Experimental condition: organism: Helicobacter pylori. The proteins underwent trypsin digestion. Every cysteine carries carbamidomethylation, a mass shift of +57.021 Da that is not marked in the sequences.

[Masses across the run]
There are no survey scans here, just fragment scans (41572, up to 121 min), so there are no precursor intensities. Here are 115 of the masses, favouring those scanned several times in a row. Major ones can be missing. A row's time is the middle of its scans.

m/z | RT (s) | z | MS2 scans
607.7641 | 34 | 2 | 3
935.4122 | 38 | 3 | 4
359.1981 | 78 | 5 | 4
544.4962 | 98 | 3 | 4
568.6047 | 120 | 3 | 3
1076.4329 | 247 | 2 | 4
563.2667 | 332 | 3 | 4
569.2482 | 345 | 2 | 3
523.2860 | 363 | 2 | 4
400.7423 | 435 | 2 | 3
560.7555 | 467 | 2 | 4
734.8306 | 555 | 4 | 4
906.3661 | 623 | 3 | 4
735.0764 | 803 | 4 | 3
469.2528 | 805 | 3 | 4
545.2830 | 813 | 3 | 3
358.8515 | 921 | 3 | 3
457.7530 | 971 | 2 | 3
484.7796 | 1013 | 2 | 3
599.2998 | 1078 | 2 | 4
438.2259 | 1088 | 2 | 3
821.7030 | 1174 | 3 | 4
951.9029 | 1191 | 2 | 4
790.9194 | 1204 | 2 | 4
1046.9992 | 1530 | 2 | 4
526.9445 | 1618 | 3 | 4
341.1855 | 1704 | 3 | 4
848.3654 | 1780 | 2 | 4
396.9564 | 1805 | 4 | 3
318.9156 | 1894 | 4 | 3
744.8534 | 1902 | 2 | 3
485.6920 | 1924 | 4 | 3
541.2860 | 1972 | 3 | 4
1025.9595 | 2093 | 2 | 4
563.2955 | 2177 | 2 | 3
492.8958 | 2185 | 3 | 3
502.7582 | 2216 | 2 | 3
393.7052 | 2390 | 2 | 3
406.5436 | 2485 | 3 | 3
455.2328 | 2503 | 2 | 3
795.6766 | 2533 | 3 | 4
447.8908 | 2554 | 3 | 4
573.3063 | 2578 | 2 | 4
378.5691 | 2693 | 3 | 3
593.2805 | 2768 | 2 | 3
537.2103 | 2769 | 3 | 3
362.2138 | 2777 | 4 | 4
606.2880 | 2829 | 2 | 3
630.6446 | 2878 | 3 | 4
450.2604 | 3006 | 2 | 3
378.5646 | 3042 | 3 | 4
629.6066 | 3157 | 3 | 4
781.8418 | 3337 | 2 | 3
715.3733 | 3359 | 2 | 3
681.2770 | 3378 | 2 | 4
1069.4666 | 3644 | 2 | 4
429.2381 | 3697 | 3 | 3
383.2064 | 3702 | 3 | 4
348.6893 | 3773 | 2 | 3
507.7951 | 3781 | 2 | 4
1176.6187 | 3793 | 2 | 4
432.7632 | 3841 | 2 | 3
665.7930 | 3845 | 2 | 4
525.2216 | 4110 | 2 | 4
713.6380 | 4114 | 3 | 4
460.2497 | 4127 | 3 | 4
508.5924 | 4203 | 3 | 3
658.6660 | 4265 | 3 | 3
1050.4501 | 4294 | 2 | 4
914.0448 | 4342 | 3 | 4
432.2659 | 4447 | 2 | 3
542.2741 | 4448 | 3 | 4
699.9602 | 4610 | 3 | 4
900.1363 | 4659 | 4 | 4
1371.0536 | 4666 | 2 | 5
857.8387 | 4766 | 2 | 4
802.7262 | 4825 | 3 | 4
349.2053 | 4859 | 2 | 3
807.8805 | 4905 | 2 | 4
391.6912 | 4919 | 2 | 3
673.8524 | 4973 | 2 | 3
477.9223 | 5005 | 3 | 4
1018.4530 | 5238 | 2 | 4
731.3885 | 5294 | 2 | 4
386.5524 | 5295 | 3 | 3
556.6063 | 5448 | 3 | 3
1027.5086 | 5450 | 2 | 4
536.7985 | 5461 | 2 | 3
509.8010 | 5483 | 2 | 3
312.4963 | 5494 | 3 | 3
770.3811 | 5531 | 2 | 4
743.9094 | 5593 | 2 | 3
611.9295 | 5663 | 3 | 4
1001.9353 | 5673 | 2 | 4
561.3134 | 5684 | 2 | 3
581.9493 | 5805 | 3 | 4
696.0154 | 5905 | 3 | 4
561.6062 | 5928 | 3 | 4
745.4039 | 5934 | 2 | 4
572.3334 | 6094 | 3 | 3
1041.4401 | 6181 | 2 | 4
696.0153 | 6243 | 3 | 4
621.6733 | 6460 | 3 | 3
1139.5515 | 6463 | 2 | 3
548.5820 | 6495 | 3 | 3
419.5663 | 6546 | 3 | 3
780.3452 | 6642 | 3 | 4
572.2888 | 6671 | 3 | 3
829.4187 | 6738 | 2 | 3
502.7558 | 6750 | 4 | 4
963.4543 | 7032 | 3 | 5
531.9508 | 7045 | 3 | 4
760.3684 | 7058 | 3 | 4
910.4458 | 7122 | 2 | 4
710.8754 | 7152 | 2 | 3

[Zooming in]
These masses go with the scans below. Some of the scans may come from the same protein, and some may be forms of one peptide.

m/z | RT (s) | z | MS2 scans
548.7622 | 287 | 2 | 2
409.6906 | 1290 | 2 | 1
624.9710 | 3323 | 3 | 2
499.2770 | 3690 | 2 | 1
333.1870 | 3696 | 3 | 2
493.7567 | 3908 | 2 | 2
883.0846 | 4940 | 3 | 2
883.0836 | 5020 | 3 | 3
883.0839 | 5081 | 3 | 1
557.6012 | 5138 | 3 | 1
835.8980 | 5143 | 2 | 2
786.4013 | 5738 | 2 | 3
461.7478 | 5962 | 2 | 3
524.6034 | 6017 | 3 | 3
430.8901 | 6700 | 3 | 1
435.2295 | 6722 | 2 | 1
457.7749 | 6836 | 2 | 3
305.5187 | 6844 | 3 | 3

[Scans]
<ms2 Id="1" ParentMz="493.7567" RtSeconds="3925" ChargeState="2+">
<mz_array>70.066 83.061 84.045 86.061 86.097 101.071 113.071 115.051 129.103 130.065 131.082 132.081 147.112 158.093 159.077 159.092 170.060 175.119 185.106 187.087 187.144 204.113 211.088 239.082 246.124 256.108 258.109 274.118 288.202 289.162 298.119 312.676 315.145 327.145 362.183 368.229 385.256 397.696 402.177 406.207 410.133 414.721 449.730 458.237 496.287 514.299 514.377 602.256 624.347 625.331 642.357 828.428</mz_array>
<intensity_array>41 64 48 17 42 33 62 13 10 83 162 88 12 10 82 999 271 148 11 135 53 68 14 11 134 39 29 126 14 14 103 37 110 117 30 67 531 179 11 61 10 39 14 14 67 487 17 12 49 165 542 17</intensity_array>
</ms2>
Best candidate: ASWQEPLR
Estimated probability: 0.99
From: Plasminogen-binding protein PgbA (pgbA, Q9ZLW8)
Interpreted peaks: 70.066 immonium P | 84.045 immonium E-H2O | 86.097 immonium L/I | 101.071 immonium Q | 131.082 a2 | 158.093 y1-NH3 | 159.077 b2 | 159.092 immonium W | 175.119 y1 | 246.124 internal SW-CO | 256.108 internal SW-H2O | 258.109 internal QE | 274.118 internal SW | 288.202 y2 | 312.676 y5-H2O^2 | 315.145 internal WQ | 327.145 b3-H2O | 368.229 y3-NH3 | 385.256 y3 | 402.177 internal SWQ | 406.207 y6-NH3^2 | 414.721 y6^2 | 458.237 y7^2 | 496.287 y4-H2O | 514.299 y4 | 602.256 b5 | 624.347 y5-H2O | 625.331 y5-NH3 | 642.357 y5 | 828.428 y6

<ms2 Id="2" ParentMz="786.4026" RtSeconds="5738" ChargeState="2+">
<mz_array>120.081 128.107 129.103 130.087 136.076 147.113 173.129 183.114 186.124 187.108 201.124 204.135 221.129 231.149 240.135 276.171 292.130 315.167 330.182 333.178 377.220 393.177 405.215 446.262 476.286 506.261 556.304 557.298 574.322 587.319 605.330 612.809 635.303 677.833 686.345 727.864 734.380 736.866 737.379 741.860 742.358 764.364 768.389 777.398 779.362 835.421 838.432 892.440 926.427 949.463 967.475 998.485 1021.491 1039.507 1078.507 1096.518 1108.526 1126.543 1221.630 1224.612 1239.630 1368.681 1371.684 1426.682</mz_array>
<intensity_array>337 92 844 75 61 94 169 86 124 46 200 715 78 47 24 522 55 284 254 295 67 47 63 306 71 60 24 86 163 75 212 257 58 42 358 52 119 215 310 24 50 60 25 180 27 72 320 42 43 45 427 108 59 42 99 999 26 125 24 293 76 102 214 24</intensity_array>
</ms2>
Best candidate: VTFKEETYQLEGK
Estimated probability: 0.99
From: Thiol peroxidase (tpx, Q9ZKE7)
Interpreted peaks: 120.081 immonium F | 129.103 y1-H2O | 130.087 y1-NH3 | 136.076 immonium Y | 147.113 y1 | 173.129 a2 | 183.114 b2-H2O | 186.124 y2-H2O | 187.108 y2-NH3 | 201.124 b2 | 204.135 y2 | 276.171 internal FK | 292.130 internal YQ | 315.167 y3-H2O | 330.182 b3-H2O | 333.178 y3 | 377.220 internal TFK | 393.177 internal TYQ | 405.215 internal FKE | 446.262 y4 | 476.286 b4 | 506.261 internal TFKE | 556.304 y5-H2O | 557.298 y5-NH3 | 574.322 y5 | 587.319 b5-H2O | 605.330 b5 | 612.809 y10^2 | 677.833 y11-NH3^2 | 686.345 y11^2 | 727.864 y12-H2O^2 | 734.380 b6 | 736.866 y12^2 | 737.379 y6 | 777.398 precursor-H2O^2 | 835.421 b7 | 838.432 y7 | 949.463 y8-H2O | 967.475 y8 | 998.485 b8 | 1078.507 y9-H2O | 1096.518 y9 | 1108.526 b9-H2O | 1126.543 b9 | 1224.612 y10 | 1239.630 b10 | 1368.681 b11 | 1371.684 y11

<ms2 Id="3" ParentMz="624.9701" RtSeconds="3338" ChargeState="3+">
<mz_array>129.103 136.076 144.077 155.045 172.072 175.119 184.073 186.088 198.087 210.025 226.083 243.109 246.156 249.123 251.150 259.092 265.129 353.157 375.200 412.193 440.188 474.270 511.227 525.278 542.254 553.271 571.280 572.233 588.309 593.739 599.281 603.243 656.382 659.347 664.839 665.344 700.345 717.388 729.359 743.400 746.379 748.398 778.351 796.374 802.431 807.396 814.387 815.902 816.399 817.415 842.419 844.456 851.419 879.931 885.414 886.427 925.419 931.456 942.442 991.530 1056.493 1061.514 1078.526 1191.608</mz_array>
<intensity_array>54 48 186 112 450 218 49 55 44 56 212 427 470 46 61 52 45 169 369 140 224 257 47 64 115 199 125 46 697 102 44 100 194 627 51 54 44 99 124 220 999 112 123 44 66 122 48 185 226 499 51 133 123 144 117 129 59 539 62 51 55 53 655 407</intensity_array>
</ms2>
Best candidate: NGASSQHLFNASANVEAR
Estimated probability: 0.99
From: Vacuolating cytotoxin autotransporter (vacA, A0A286P1E6)
Interpreted peaks: 144.077 a2 | 155.045 b2-NH3 | 172.072 b2 | 175.119 y1 | 186.088 internal NA | 226.083 b3-NH3 | 243.109 b3 | 246.156 y2 | 251.150 internal HL | 353.157 internal SQH | 375.200 y3 | 440.188 internal SSQH | 474.270 y4 | 571.280 y5-NH3 | 588.309 y5 | 659.347 y6 | 664.839 y12^2 | 665.344 y12^2 13C | 729.359 y7-NH3 | 746.379 y7 | 778.351 b8-NH3 | 807.396 y15-NH3^2 | 814.387 b16^2 | 815.902 y15^2 | 816.399 y15^2 13C | 817.415 y8 | 842.419 y16-H2O^2 | 851.419 y16^2 | 879.931 y17^2 | 925.419 b9-NH3 | 931.456 y9 | 942.442 b9 | 1056.493 b10 | 1061.514 y10-NH3 | 1078.526 y10 | 1191.608 y11

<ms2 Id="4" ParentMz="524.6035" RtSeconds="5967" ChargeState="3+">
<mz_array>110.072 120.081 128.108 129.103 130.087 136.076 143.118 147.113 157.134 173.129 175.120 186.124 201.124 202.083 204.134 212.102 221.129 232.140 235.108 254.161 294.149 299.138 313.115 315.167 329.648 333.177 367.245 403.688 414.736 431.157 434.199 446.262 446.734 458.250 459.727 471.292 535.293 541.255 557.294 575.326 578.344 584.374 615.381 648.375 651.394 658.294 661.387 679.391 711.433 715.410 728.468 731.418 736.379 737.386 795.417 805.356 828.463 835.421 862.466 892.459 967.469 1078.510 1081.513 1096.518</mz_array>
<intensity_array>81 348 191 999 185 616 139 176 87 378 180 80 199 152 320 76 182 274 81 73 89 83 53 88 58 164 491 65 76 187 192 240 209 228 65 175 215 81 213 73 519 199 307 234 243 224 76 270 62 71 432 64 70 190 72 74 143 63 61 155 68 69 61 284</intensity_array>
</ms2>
Same neutral mass as scan 2, in a different charge state, but 4 min later. The peaks in common include that scan's b7, y1, y2, y3, y4, y6, y8 and y9.
Best candidate: VTFKEETYQLEGK
Estimated probability: 0.99
From: Thiol peroxidase (tpx, Q9ZKE7)
Interpreted peaks: 120.081 immonium F | 129.103 y1-H2O | 130.087 y1-NH3 | 136.076 immonium Y | 147.113 y1 | 173.129 a2 | 186.124 y2-H2O | 201.124 b2 | 204.134 y2 | 315.167 y3-H2O | 333.177 y3 | 446.262 y4 | 557.294 y5-NH3 | 737.386 y6 | 835.421 b7 | 967.469 y8 | 1078.510 y9-H2O | 1096.518 y9
Further peaks fit a co-eluting peptide: RPIPNTPM[+15.9949]LGALM[+15.9949]K (3+, m/z 524.29): 254.161 b2 | 294.149 y2 | 367.245 b3 | 535.293 y5 | 578.344 b5 | 648.375 y6 | 679.391 b6 | 795.417 y7 | 892.459 y8

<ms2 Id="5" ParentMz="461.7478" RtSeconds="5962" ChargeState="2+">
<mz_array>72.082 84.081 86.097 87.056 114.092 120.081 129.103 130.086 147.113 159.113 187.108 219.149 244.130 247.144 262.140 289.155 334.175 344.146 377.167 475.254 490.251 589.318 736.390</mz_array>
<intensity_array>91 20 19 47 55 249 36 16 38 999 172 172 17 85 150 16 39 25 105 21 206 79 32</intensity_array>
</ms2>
Best candidate: SVFVLDDK
Estimated probability: 0.99
From: Thiol peroxidase (tpx, Q9ZKE7)
Interpreted peaks: 72.082 immonium V | 84.081 immonium K-NH3 | 86.097 immonium L/I | 120.081 immonium F | 129.103 y1-H2O | 130.086 y1-NH3 | 147.113 y1 | 159.113 a2 | 187.108 b2 | 219.149 internal VF-CO | 244.130 y2-H2O | 247.144 internal VF | 262.140 y2 | 334.175 b3 | 344.146 internal LDD | 377.167 y3 | 475.254 internal FVLD | 490.251 y4 | 589.318 y5 | 736.390 y6

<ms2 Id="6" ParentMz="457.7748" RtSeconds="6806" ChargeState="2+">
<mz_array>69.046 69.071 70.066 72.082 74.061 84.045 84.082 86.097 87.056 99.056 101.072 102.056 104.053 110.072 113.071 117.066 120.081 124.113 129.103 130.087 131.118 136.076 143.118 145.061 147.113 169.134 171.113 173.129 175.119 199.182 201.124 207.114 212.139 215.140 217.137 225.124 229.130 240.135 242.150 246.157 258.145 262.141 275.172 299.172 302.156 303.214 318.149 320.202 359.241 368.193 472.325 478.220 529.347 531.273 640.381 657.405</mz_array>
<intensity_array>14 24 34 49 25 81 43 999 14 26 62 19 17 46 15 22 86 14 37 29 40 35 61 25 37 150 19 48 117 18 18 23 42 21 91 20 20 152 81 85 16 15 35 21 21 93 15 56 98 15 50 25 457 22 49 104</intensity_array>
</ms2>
Best candidate: GSLQGLLAR
Estimated probability: 0.99
From: Thiol peroxidase (tpx, Q9ZKE7)
Interpreted peaks: 84.045 immonium Q-NH3 | 86.097 immonium L/I | 101.072 immonium Q | 117.066 a2 | 143.118 internal GL-CO | 145.061 b2 | 171.113 internal GL | 173.129 internal SL-CO | 175.119 y1 | 201.124 internal SL | 229.130 y2-NH3 | 240.135 b3-H2O | 242.150 internal LQ | 246.157 y2 | 258.145 b3 | 299.172 internal LQG | 359.241 y3 | 368.193 b4-H2O | 472.325 y4 | 529.347 y5 | 640.381 y6-NH3 | 657.405 y6

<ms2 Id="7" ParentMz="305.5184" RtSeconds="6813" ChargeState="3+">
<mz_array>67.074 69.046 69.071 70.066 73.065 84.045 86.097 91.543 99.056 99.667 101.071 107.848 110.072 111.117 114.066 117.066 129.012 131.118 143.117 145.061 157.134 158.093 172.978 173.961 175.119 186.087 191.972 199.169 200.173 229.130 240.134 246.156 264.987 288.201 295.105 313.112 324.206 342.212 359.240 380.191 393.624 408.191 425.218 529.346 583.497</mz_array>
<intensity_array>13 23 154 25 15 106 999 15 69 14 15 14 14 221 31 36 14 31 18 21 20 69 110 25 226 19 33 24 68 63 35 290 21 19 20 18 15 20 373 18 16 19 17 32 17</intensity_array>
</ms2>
The same neutral mass as scan 6, at another charge and at about the same time. The peaks in common include that scan's b2, y1, y2, y3 and y5.
Best candidate: GSLQGLLAR
Estimated probability: 0.98
From: Thiol peroxidase (tpx, Q9ZKE7)
Interpreted peaks: 84.045 immonium Q-NH3 | 86.097 immonium L/I | 101.071 immonium Q | 117.066 a2 | 145.061 b2 | 158.093 y1-NH3 | 175.119 y1 | 186.087 internal QG | 229.130 y2-NH3 | 240.134 b3-H2O | 246.156 y2 | 342.212 y3-NH3 | 359.240 y3 | 425.218 b5-H2O | 529.346 y5

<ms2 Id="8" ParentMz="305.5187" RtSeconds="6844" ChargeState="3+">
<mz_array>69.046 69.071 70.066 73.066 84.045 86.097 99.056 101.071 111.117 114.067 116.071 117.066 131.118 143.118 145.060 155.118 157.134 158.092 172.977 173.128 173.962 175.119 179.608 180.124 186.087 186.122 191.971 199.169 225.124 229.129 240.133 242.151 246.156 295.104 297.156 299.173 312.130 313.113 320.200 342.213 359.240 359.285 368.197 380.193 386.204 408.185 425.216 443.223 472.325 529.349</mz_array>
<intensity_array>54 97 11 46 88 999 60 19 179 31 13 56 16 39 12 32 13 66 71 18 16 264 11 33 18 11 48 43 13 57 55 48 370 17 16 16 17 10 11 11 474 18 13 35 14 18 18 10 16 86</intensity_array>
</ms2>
The same neutral mass as scan 6, at another charge. Shared peaks include scan 6's b2, y1, y2, y3, y4 and y5.
Best candidate: GSLQGLLAR
Estimated probability: 0.99
From: Thiol peroxidase (tpx, Q9ZKE7)
Interpreted peaks: 84.045 immonium Q-NH3 | 86.097 immonium L/I | 101.071 immonium Q | 117.066 a2 | 145.060 b2 | 158.092 y1-NH3 | 175.119 y1 | 180.124 y3^2 | 186.087 internal QG | 229.129 y2-NH3 | 240.133 b3-H2O | 242.151 internal LQ | 246.156 y2 | 299.173 internal LQG | 342.213 y3-NH3 | 359.240 y3 | 368.197 b4-H2O | 386.204 b4 | 425.216 b5-H2O | 443.223 b5 | 472.325 y4 | 529.349 y5

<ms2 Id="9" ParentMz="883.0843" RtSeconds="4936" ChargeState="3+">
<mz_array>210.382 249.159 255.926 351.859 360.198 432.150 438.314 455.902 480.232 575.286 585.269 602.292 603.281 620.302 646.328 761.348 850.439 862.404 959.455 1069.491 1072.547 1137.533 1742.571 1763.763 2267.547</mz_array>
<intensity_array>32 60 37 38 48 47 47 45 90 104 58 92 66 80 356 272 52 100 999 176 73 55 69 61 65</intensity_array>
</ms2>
Best candidate: YLGNATPAENGGNTTNLPTN[+0.9840]ATNNAR
Estimated probability: 0.90
From: Vacuolating cytotoxin autotransporter (vacA, A0A286P1E6)
Interpreted peaks: 249.159 a2 | 360.198 y3 | 480.232 y9^2 | 575.286 y5 | 585.269 y11-NH3^2 | 602.292 b6-H2O | 603.281 b6-NH3 | 620.302 b6 | 646.328 y6 | 761.348 y7 | 862.404 y8 | 959.455 y9 | 1072.547 y10

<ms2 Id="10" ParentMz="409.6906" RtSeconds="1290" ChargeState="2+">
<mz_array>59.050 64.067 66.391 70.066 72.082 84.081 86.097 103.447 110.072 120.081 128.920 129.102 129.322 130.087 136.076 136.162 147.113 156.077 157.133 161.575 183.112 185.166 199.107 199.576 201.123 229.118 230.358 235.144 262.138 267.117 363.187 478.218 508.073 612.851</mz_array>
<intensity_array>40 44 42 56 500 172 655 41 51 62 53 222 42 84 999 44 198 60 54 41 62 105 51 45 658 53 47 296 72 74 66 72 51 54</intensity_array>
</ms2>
Best candidate: unknown

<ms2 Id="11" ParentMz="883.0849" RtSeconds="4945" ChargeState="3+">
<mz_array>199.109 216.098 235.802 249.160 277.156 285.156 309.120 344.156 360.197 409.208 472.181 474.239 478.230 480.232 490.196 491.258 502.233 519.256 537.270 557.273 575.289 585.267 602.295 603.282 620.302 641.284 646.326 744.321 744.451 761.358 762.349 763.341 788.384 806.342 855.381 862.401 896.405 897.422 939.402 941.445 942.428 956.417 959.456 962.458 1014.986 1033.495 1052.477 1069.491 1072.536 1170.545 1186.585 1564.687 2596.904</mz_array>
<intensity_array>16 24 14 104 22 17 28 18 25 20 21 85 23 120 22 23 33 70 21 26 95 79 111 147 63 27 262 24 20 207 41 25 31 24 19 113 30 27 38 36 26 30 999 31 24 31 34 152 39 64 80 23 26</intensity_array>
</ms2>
Same precursor as scan 9 and at about the same time. The peaks in common include that scan's y3, y5, y6, y7, y8, y9, y9^2 and y10.
Best candidate: YLGNATPAENGGNTTNLPTN[+0.9840]ATNNAR
Estimated probability: 0.99
From: Vacuolating cytotoxin autotransporter (vacA, A0A286P1E6)
Interpreted peaks: 199.109 internal TP | 216.098 internal NT | 249.160 a2 | 277.156 b2 | 285.156 internal LGN | 344.156 internal GNAT | 360.197 y3 | 474.239 y4 | 480.232 y9^2 | 491.258 a5 | 502.233 b5-NH3 | 519.256 b5 | 557.273 y5-H2O | 575.289 y5 | 602.295 b6-H2O | 603.282 b6-NH3 | 620.302 b6 | 646.326 y6 | 744.321 y7-NH3 | 761.358 y7 | 788.384 b8 | 862.401 y8 | 941.445 y9-H2O | 942.428 y9-NH3 | 959.456 y9 | 1072.536 y10 | 1186.585 y11

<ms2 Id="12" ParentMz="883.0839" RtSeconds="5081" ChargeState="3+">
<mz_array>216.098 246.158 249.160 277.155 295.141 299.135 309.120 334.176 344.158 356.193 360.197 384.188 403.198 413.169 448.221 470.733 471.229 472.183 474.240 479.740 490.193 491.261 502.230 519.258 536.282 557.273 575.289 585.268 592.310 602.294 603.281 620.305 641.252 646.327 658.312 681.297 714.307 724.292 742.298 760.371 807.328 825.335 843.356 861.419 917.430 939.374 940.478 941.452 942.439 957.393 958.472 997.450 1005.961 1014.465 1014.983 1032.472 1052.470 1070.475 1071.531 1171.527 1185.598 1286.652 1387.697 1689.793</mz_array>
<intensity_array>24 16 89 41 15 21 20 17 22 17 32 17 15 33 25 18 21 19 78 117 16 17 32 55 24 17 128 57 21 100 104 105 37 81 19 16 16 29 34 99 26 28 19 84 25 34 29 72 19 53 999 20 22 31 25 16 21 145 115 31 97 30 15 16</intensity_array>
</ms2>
The same precursor as scan 9, but 2 min later. A modification may sit on another residue here, which would move the fragments between the two sites. The peaks in common include scan 9's b6, y3, y5 and y6.
Best candidate: YLGNATPAEN[+0.9840]GGNTTNLPTNATNNAR
Estimated probability: 0.95
From: Vacuolating cytotoxin autotransporter (vacA, A0A286P1E6)
Interpreted peaks: 216.098 internal NT | 246.158 y2 | 249.160 a2 | 277.155 b2 | 334.176 b3 | 344.158 internal GNAT | 356.193 internal LGNA | 360.197 y3 | 384.188 internal NATP | 413.169 internal PAEN[+0.9840] | 448.221 b4 | 470.733 y9-H2O^2 | 471.229 y9-NH3^2 | 474.240 y4 | 479.740 y9^2 | 491.261 a5 | 502.230 b5-NH3 | 519.258 b5 | 536.282 y10^2 | 575.289 y5 | 592.310 a6 | 602.294 b6-H2O | 603.281 b6-NH3 | 620.305 b6 | 646.327 y6 | 760.371 y7 | 861.419 y8 | 917.430 b9 | 941.452 y9-NH3 | 958.472 y9 | 1005.961 y20-NH3^2 | 1014.465 y20^2 | 1032.472 b10 | 1185.598 y11 | 1286.652 y12 | 1387.697 y13

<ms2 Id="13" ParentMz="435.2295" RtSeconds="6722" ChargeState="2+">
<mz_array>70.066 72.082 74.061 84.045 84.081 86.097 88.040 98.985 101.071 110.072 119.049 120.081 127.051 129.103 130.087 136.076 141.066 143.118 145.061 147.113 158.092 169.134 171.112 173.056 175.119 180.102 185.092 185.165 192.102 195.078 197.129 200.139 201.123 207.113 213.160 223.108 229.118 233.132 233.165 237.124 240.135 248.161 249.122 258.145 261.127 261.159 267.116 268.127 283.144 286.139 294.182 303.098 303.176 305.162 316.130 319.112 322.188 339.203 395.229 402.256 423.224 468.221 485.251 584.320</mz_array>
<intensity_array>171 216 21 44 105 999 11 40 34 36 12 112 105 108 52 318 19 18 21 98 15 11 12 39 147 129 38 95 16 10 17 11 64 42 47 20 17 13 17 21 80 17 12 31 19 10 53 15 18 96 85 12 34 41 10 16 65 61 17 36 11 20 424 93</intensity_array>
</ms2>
Best candidate: GDLVYFR
Estimated probability: 0.95
From: Plasminogen-binding protein PgbA (pgbA, Q9ZLW8)
Interpreted peaks: 72.082 immonium V | 86.097 immonium L/I | 88.040 immonium D | 120.081 immonium F | 136.076 immonium Y | 145.061 a2 | 158.092 y1-NH3 | 173.056 b2 | 175.119 y1 | 185.165 internal LV-CO | 201.123 internal DL-CO | 213.160 internal LV | 229.118 internal DL | 258.145 a3 | 268.127 b3-H2O | 286.139 b3 | 305.162 y2-NH3 | 322.188 y2 | 468.221 y3-NH3 | 485.251 y3 | 584.320 y4

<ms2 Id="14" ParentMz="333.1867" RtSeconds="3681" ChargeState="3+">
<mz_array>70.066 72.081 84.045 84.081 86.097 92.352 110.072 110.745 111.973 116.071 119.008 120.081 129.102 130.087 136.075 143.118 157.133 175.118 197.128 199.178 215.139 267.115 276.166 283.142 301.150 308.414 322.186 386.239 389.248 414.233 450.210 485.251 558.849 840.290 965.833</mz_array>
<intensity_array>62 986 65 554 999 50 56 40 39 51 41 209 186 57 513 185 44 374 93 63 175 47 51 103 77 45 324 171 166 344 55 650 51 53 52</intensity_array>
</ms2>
Against scan 13, the neutral mass is about 128.09 Da heavier. Recurring here: scan 13's y1, y2 and y3. Shifted by that mass: scan 13's b2 to 301.150 (b3 here), b3 to 414.233 (b4 here).
Best candidate: KGDLVYFR
Estimated probability: 0.99
From: Plasminogen-binding protein PgbA (pgbA, Q9ZLW8)
Interpreted peaks: 72.081 immonium V | 84.081 immonium K-NH3 | 86.097 immonium L/I | 120.081 immonium F | 136.075 immonium Y | 175.118 y1 | 283.142 b3-H2O | 301.150 b3 | 322.186 y2 | 386.239 a4 | 414.233 b4 | 485.251 y3

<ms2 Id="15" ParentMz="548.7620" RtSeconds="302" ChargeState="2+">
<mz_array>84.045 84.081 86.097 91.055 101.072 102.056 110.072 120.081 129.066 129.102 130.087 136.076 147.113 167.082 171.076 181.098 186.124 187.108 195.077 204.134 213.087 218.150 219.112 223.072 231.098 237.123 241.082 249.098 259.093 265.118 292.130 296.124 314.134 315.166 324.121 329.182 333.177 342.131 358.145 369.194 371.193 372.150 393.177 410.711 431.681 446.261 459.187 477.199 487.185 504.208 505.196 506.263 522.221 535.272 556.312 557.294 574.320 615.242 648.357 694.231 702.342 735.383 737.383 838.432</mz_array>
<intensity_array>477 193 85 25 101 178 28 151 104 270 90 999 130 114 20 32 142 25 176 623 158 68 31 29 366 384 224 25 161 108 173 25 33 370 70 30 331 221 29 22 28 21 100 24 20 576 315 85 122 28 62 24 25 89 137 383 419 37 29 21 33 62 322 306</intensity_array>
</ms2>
Against scan 4, the neutral mass is about 475.28 Da lighter. The peaks in common include that scan's y1, y2, y3, y4 and y6.
Best candidate: EETYQLEGK
Estimated probability: 0.99
From: Thiol peroxidase (tpx, Q9ZKE7)
Interpreted peaks: 84.045 immonium E-H2O | 84.081 immonium K-NH3 | 86.097 immonium L/I | 101.072 immonium Q | 102.056 a1 | 129.102 y1-H2O | 130.087 y1-NH3 | 136.076 immonium Y | 147.113 y1 | 186.124 y2-H2O | 187.108 y2-NH3 | 204.134 y2 | 231.098 a2 | 237.123 internal TY-CO | 241.082 b2-H2O | 259.093 b2 | 265.118 internal TY | 292.130 internal YQ | 315.166 y3-H2O | 333.177 y3 | 342.131 b3-H2O | 369.194 y6^2 | 371.193 internal QLE | 393.177 internal TYQ | 410.711 y7-H2O^2 | 446.261 y4 | 505.196 b4-H2O | 506.263 internal TYQL | 522.221 internal ETYQ | 556.312 y5-H2O | 557.294 y5-NH3 | 574.320 y5 | 737.383 y6 | 838.432 y7

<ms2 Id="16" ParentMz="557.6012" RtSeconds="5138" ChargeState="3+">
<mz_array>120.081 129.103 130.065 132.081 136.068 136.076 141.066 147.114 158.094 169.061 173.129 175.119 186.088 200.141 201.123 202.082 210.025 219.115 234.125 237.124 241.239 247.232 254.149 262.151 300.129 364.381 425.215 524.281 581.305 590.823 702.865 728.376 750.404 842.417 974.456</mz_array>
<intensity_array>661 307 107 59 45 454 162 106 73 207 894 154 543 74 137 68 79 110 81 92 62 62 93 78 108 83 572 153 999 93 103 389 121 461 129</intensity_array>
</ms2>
Best candidate: SLNSGANNANFGVYSR
Estimated probability: 0.99
From: Vacuolating cytotoxin autotransporter (vacA, A0A286P1E6)
Interpreted peaks: 120.081 immonium F | 136.076 immonium Y | 158.094 y1-NH3 | 173.129 a2 | 175.119 y1 | 186.088 internal AN | 201.123 b2 | 202.082 internal NS | 262.151 y2 | 300.129 internal ANN | 425.215 y3 | 524.281 y4 | 581.305 y5 | 728.376 y6 | 842.417 y7

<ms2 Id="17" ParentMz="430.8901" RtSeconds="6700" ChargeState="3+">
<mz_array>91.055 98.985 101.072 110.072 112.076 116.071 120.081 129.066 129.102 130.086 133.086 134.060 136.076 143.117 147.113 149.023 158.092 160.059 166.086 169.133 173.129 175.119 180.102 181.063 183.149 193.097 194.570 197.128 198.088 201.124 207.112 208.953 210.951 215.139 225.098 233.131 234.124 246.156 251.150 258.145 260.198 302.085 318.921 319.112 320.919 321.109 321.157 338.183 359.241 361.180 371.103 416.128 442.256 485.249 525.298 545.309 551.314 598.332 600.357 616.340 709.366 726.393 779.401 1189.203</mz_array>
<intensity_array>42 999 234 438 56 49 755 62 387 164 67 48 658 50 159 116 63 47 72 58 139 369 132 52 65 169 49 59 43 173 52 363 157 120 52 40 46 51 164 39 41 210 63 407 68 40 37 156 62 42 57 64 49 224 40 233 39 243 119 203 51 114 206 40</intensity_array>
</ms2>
Best candidate: none found

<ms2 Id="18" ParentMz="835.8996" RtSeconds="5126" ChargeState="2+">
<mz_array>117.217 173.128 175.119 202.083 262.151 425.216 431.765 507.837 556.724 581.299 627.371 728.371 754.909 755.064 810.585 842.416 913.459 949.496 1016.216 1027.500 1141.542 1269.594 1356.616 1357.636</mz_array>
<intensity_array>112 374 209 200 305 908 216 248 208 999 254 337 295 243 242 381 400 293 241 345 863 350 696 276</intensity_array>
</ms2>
The same neutral mass as scan 16, at another charge and at about the same time. Shared peaks include that scan's y1, y2, y3, y5, y6 and y7.
Best candidate: SLNSGANNANFGVYSR
Estimated probability: 0.99
From: Vacuolating cytotoxin autotransporter (vacA, A0A286P1E6)
Interpreted peaks: 173.128 a2 | 175.119 y1 | 202.083 internal NS | 262.151 y2 | 425.216 y3 | 581.299 y5 | 728.371 y6 | 842.416 y7 | 913.459 y8 | 1027.500 y9 | 1141.542 y10 | 1269.594 y12 | 1356.616 y13

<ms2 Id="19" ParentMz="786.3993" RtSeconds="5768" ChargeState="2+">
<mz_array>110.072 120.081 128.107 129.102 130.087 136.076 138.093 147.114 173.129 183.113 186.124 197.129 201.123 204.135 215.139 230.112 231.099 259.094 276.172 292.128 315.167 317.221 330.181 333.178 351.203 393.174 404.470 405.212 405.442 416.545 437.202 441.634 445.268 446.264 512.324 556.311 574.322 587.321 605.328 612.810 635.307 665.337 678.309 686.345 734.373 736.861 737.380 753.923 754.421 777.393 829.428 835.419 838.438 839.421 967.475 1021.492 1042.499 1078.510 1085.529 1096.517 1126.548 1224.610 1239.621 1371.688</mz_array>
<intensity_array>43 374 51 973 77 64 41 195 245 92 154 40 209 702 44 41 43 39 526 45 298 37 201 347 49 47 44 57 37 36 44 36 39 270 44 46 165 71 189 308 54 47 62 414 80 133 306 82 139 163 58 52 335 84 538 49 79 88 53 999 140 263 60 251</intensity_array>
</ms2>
The same neutral mass as scan 4, in a different charge state, but 3 min earlier. Shared peaks include scan 4's b7, y1, y2, y3, y4, y6, y8 and y9.
Best candidate: VTFKEETYQLEGK
Estimated probability: 0.99
From: Thiol peroxidase (tpx, Q9ZKE7)
Interpreted peaks: 120.081 immonium F | 129.102 y1-H2O | 130.087 y1-NH3 | 136.076 immonium Y | 147.114 y1 | 173.129 a2 | 183.113 b2-H2O | 186.124 y2-H2O | 201.123 b2 | 204.135 y2 | 231.099 internal ET | 259.094 internal EE | 276.172 internal FK | 292.128 internal YQ | 315.167 y3-H2O | 330.181 b3-H2O | 333.178 y3 | 405.212 internal FKE | 446.264 y4 | 556.311 y5-H2O | 574.322 y5 | 587.321 b5-H2O | 605.328 b5 | 612.810 y10^2 | 686.345 y11^2 | 734.373 b6 | 736.861 y12^2 | 737.380 y6 | 777.393 precursor-H2O^2 | 835.419 b7 | 838.438 y7 | 967.475 y8 | 1078.510 y9-H2O | 1096.517 y9 | 1126.548 b9 | 1224.610 y10 | 1239.621 b10 | 1371.688 y11

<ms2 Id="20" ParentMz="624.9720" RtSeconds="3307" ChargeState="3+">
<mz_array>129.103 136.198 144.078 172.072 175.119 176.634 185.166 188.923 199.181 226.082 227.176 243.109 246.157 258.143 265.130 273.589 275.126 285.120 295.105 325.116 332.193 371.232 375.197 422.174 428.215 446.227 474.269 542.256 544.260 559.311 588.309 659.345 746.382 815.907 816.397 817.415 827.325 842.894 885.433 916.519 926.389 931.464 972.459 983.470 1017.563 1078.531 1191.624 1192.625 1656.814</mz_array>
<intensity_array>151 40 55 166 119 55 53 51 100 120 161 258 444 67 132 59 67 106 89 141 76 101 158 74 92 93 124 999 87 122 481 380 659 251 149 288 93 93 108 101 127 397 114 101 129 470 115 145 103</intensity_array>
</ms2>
Same precursor as scan 3. Shared peaks include scan 3's y5, y6, y7, y8, y9, y10, y11 and y15^2.
Best candidate: NGASSQHLFNASANVEAR
Estimated probability: 0.99
From: Vacuolating cytotoxin autotransporter (vacA, A0A286P1E6)
Interpreted peaks: 144.078 a2 | 172.072 b2 | 175.119 y1 | 226.082 b3-NH3 | 243.109 b3 | 246.157 y2 | 375.197 y3 | 474.269 y4 | 588.309 y5 | 659.345 y6 | 746.382 y7 | 815.907 y15^2 | 817.415 y8 | 842.894 y16-NH3^2 | 931.464 y9 | 1078.531 y10 | 1191.624 y11 | 1192.625 y11 13C

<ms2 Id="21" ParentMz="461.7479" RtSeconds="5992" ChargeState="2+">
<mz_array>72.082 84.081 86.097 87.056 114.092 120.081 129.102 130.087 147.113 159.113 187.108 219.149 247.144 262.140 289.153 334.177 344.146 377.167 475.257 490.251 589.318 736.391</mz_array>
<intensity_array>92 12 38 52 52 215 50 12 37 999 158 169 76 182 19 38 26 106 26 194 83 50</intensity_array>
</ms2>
Same precursor as scan 5. Shared peaks include scan 5's b2, b3, y1, y2, y3, y4, y5 and y6.
Best candidate: SVFVLDDK
Estimated probability: 0.99
From: Thiol peroxidase (tpx, Q9ZKE7)
Interpreted peaks: 72.082 immonium V | 84.081 immonium K-NH3 | 86.097 immonium L/I | 120.081 immonium F | 129.102 y1-H2O | 130.087 y1-NH3 | 147.113 y1 | 159.113 a2 | 187.108 b2 | 219.149 internal VF-CO | 247.144 internal VF | 262.140 y2 | 334.177 b3 | 344.146 internal LDD | 377.167 y3 | 475.257 internal FVLD | 490.251 y4 | 589.318 y5 | 736.391 y6

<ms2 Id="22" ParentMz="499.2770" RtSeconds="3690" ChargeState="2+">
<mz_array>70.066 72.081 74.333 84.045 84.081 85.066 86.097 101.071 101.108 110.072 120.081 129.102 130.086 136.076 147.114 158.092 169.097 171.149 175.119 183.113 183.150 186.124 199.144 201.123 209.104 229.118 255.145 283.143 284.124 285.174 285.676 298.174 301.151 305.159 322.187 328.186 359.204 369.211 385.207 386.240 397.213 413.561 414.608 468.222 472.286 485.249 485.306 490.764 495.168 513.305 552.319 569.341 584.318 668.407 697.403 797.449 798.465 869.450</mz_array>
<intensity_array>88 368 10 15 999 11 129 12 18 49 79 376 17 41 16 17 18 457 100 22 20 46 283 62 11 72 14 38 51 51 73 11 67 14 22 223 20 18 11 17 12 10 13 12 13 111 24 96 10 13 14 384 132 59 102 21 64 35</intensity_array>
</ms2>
Same neutral mass as scan 14, in a different charge state and at about the same time. The peaks in common include that scan's b3, y1, y2 and y3.
Best candidate: KGDLVYFR
Estimated probability: 0.99
From: Plasminogen-binding protein PgbA (pgbA, Q9ZLW8)
Interpreted peaks: 72.081 immonium V | 84.081 immonium K-NH3 | 86.097 immonium L/I | 101.108 a1 | 120.081 immonium F | 136.076 immonium Y | 158.092 y1-NH3 | 169.097 b2-NH3 | 175.119 y1 | 186.124 b2 | 283.143 b3-H2O | 284.124 b3-NH3 | 301.151 b3 | 305.159 y2-NH3 | 322.187 y2 | 385.207 internal GDLV | 397.213 b4-NH3 | 468.222 y3-NH3 | 485.249 y3 | 485.306 a5 | 490.764 precursor-NH3^2 | 513.305 b5 | 584.318 y4 | 697.403 y5 | 869.450 y7
Further peaks fit a co-eluting peptide: VVEVPISPR (2+, m/z 498.30): 199.144 b2 | 328.186 b3 | 359.204 y3 | 472.286 y4 | 569.341 y5 | 668.407 y6 | 797.449 y7

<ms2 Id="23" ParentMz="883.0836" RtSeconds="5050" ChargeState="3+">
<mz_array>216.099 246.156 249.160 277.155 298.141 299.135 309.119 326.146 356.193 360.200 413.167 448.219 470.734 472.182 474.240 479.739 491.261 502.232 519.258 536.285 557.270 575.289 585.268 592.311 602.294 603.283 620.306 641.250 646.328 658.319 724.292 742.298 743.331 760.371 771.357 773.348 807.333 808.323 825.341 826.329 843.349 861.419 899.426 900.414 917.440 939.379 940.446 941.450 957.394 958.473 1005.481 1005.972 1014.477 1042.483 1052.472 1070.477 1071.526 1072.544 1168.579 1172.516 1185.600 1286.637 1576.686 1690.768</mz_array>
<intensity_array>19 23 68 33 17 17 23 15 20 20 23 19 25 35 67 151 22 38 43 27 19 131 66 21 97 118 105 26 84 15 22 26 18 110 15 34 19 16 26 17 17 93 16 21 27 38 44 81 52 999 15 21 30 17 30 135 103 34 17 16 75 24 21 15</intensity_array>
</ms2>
Same precursor as scan 12. The peaks in common include that scan's y7, y8, y9, y9^2, y10^2, y11, y12 and y20^2.
Best candidate: YLGNATPAEN[+0.9840]GGNTTNLPTNATNNAR
Estimated probability: 0.75
Not ruled out: YLGNATPAENGGN[+0.9840]TTNLPTNATNNAR 0.15
Same sequence; the site is what is uncertain.
From: Vacuolating cytotoxin autotransporter (vacA, A0A286P1E6)
Interpreted peaks, assuming the first: 216.099 internal NT | 246.156 y2 | 249.160 a2 | 277.155 b2 | 298.141 internal PAE | 356.193 internal LGNA | 360.200 y3 | 413.167 internal PAEN[+0.9840] | 448.219 b4 | 470.734 y9-H2O^2 | 474.240 y4 | 479.739 y9^2 | 491.261 a5 | 502.232 b5-NH3 | 519.258 b5 | 536.285 y10^2 | 575.289 y5 | 592.311 a6 | 602.294 b6-H2O | 603.283 b6-NH3 | 620.306 b6 | 646.328 y6 | 760.371 y7 | 861.419 y8 | 899.426 b9-H2O | 900.414 b9-NH3 | 917.440 b9 | 941.450 y9-NH3 | 958.473 y9 | 1005.481 y20-H2O^2 | 1005.972 y20-NH3^2 | 1014.477 y20^2 | 1168.579 y11-NH3 | 1185.600 y11 | 1286.637 y12 | 1576.686 b16

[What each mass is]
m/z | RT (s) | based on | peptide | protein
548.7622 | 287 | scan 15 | EETYQLEGK | tpx
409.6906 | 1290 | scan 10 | unassigned | -
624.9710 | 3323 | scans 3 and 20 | NGASSQHLFNASANVEAR | vacA
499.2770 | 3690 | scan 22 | KGDLVYFR | pgbA
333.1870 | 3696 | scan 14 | KGDLVYFR | pgbA
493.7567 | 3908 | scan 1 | ASWQEPLR | pgbA
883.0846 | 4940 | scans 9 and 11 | YLGNATPAENGGNTTNLPTN[+0.9840]ATNNAR | vacA
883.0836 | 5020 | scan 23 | YLGNATPAEN[+0.9840]GGNTTNLPTNATNNAR (site uncertain) | vacA
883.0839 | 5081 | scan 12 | YLGNATPAEN[+0.9840]GGNTTNLPTNATNNAR | vacA
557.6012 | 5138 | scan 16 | SLNSGANNANFGVYSR | vacA
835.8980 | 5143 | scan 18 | SLNSGANNANFGVYSR | vacA
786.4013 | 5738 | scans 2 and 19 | VTFKEETYQLEGK | tpx
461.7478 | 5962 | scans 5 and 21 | SVFVLDDK | tpx
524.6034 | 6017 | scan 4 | VTFKEETYQLEGK | tpx
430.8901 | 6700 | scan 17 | unassigned | -
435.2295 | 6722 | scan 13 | GDLVYFR | pgbA
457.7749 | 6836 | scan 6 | GSLQGLLAR | tpx
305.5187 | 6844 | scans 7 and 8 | GSLQGLLAR | tpx

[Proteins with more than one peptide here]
- Scans 1, 13, 14 and 22: 3 peptides of Plasminogen-binding protein PgbA (pgbA, Q9ZLW8). These scans cover residues 19-26 and 102-109 of its 450 residues.
- Scans 2, 4, 5, 6, 7, 8, 15, 19 and 21: 4 peptides of Thiol peroxidase (tpx, Q9ZKE7). These scans cover residues 4-16 and 124-140 of its 166 residues.
- Scans 3, 9, 11, 12, 16, 18, 20 and 23: 3 peptides of Vacuolating cytotoxin autotransporter (vacA, A0A286P1E6). These scans cover residues 827-852, 1079-1094 and 1185-1202 of its 1291 residues.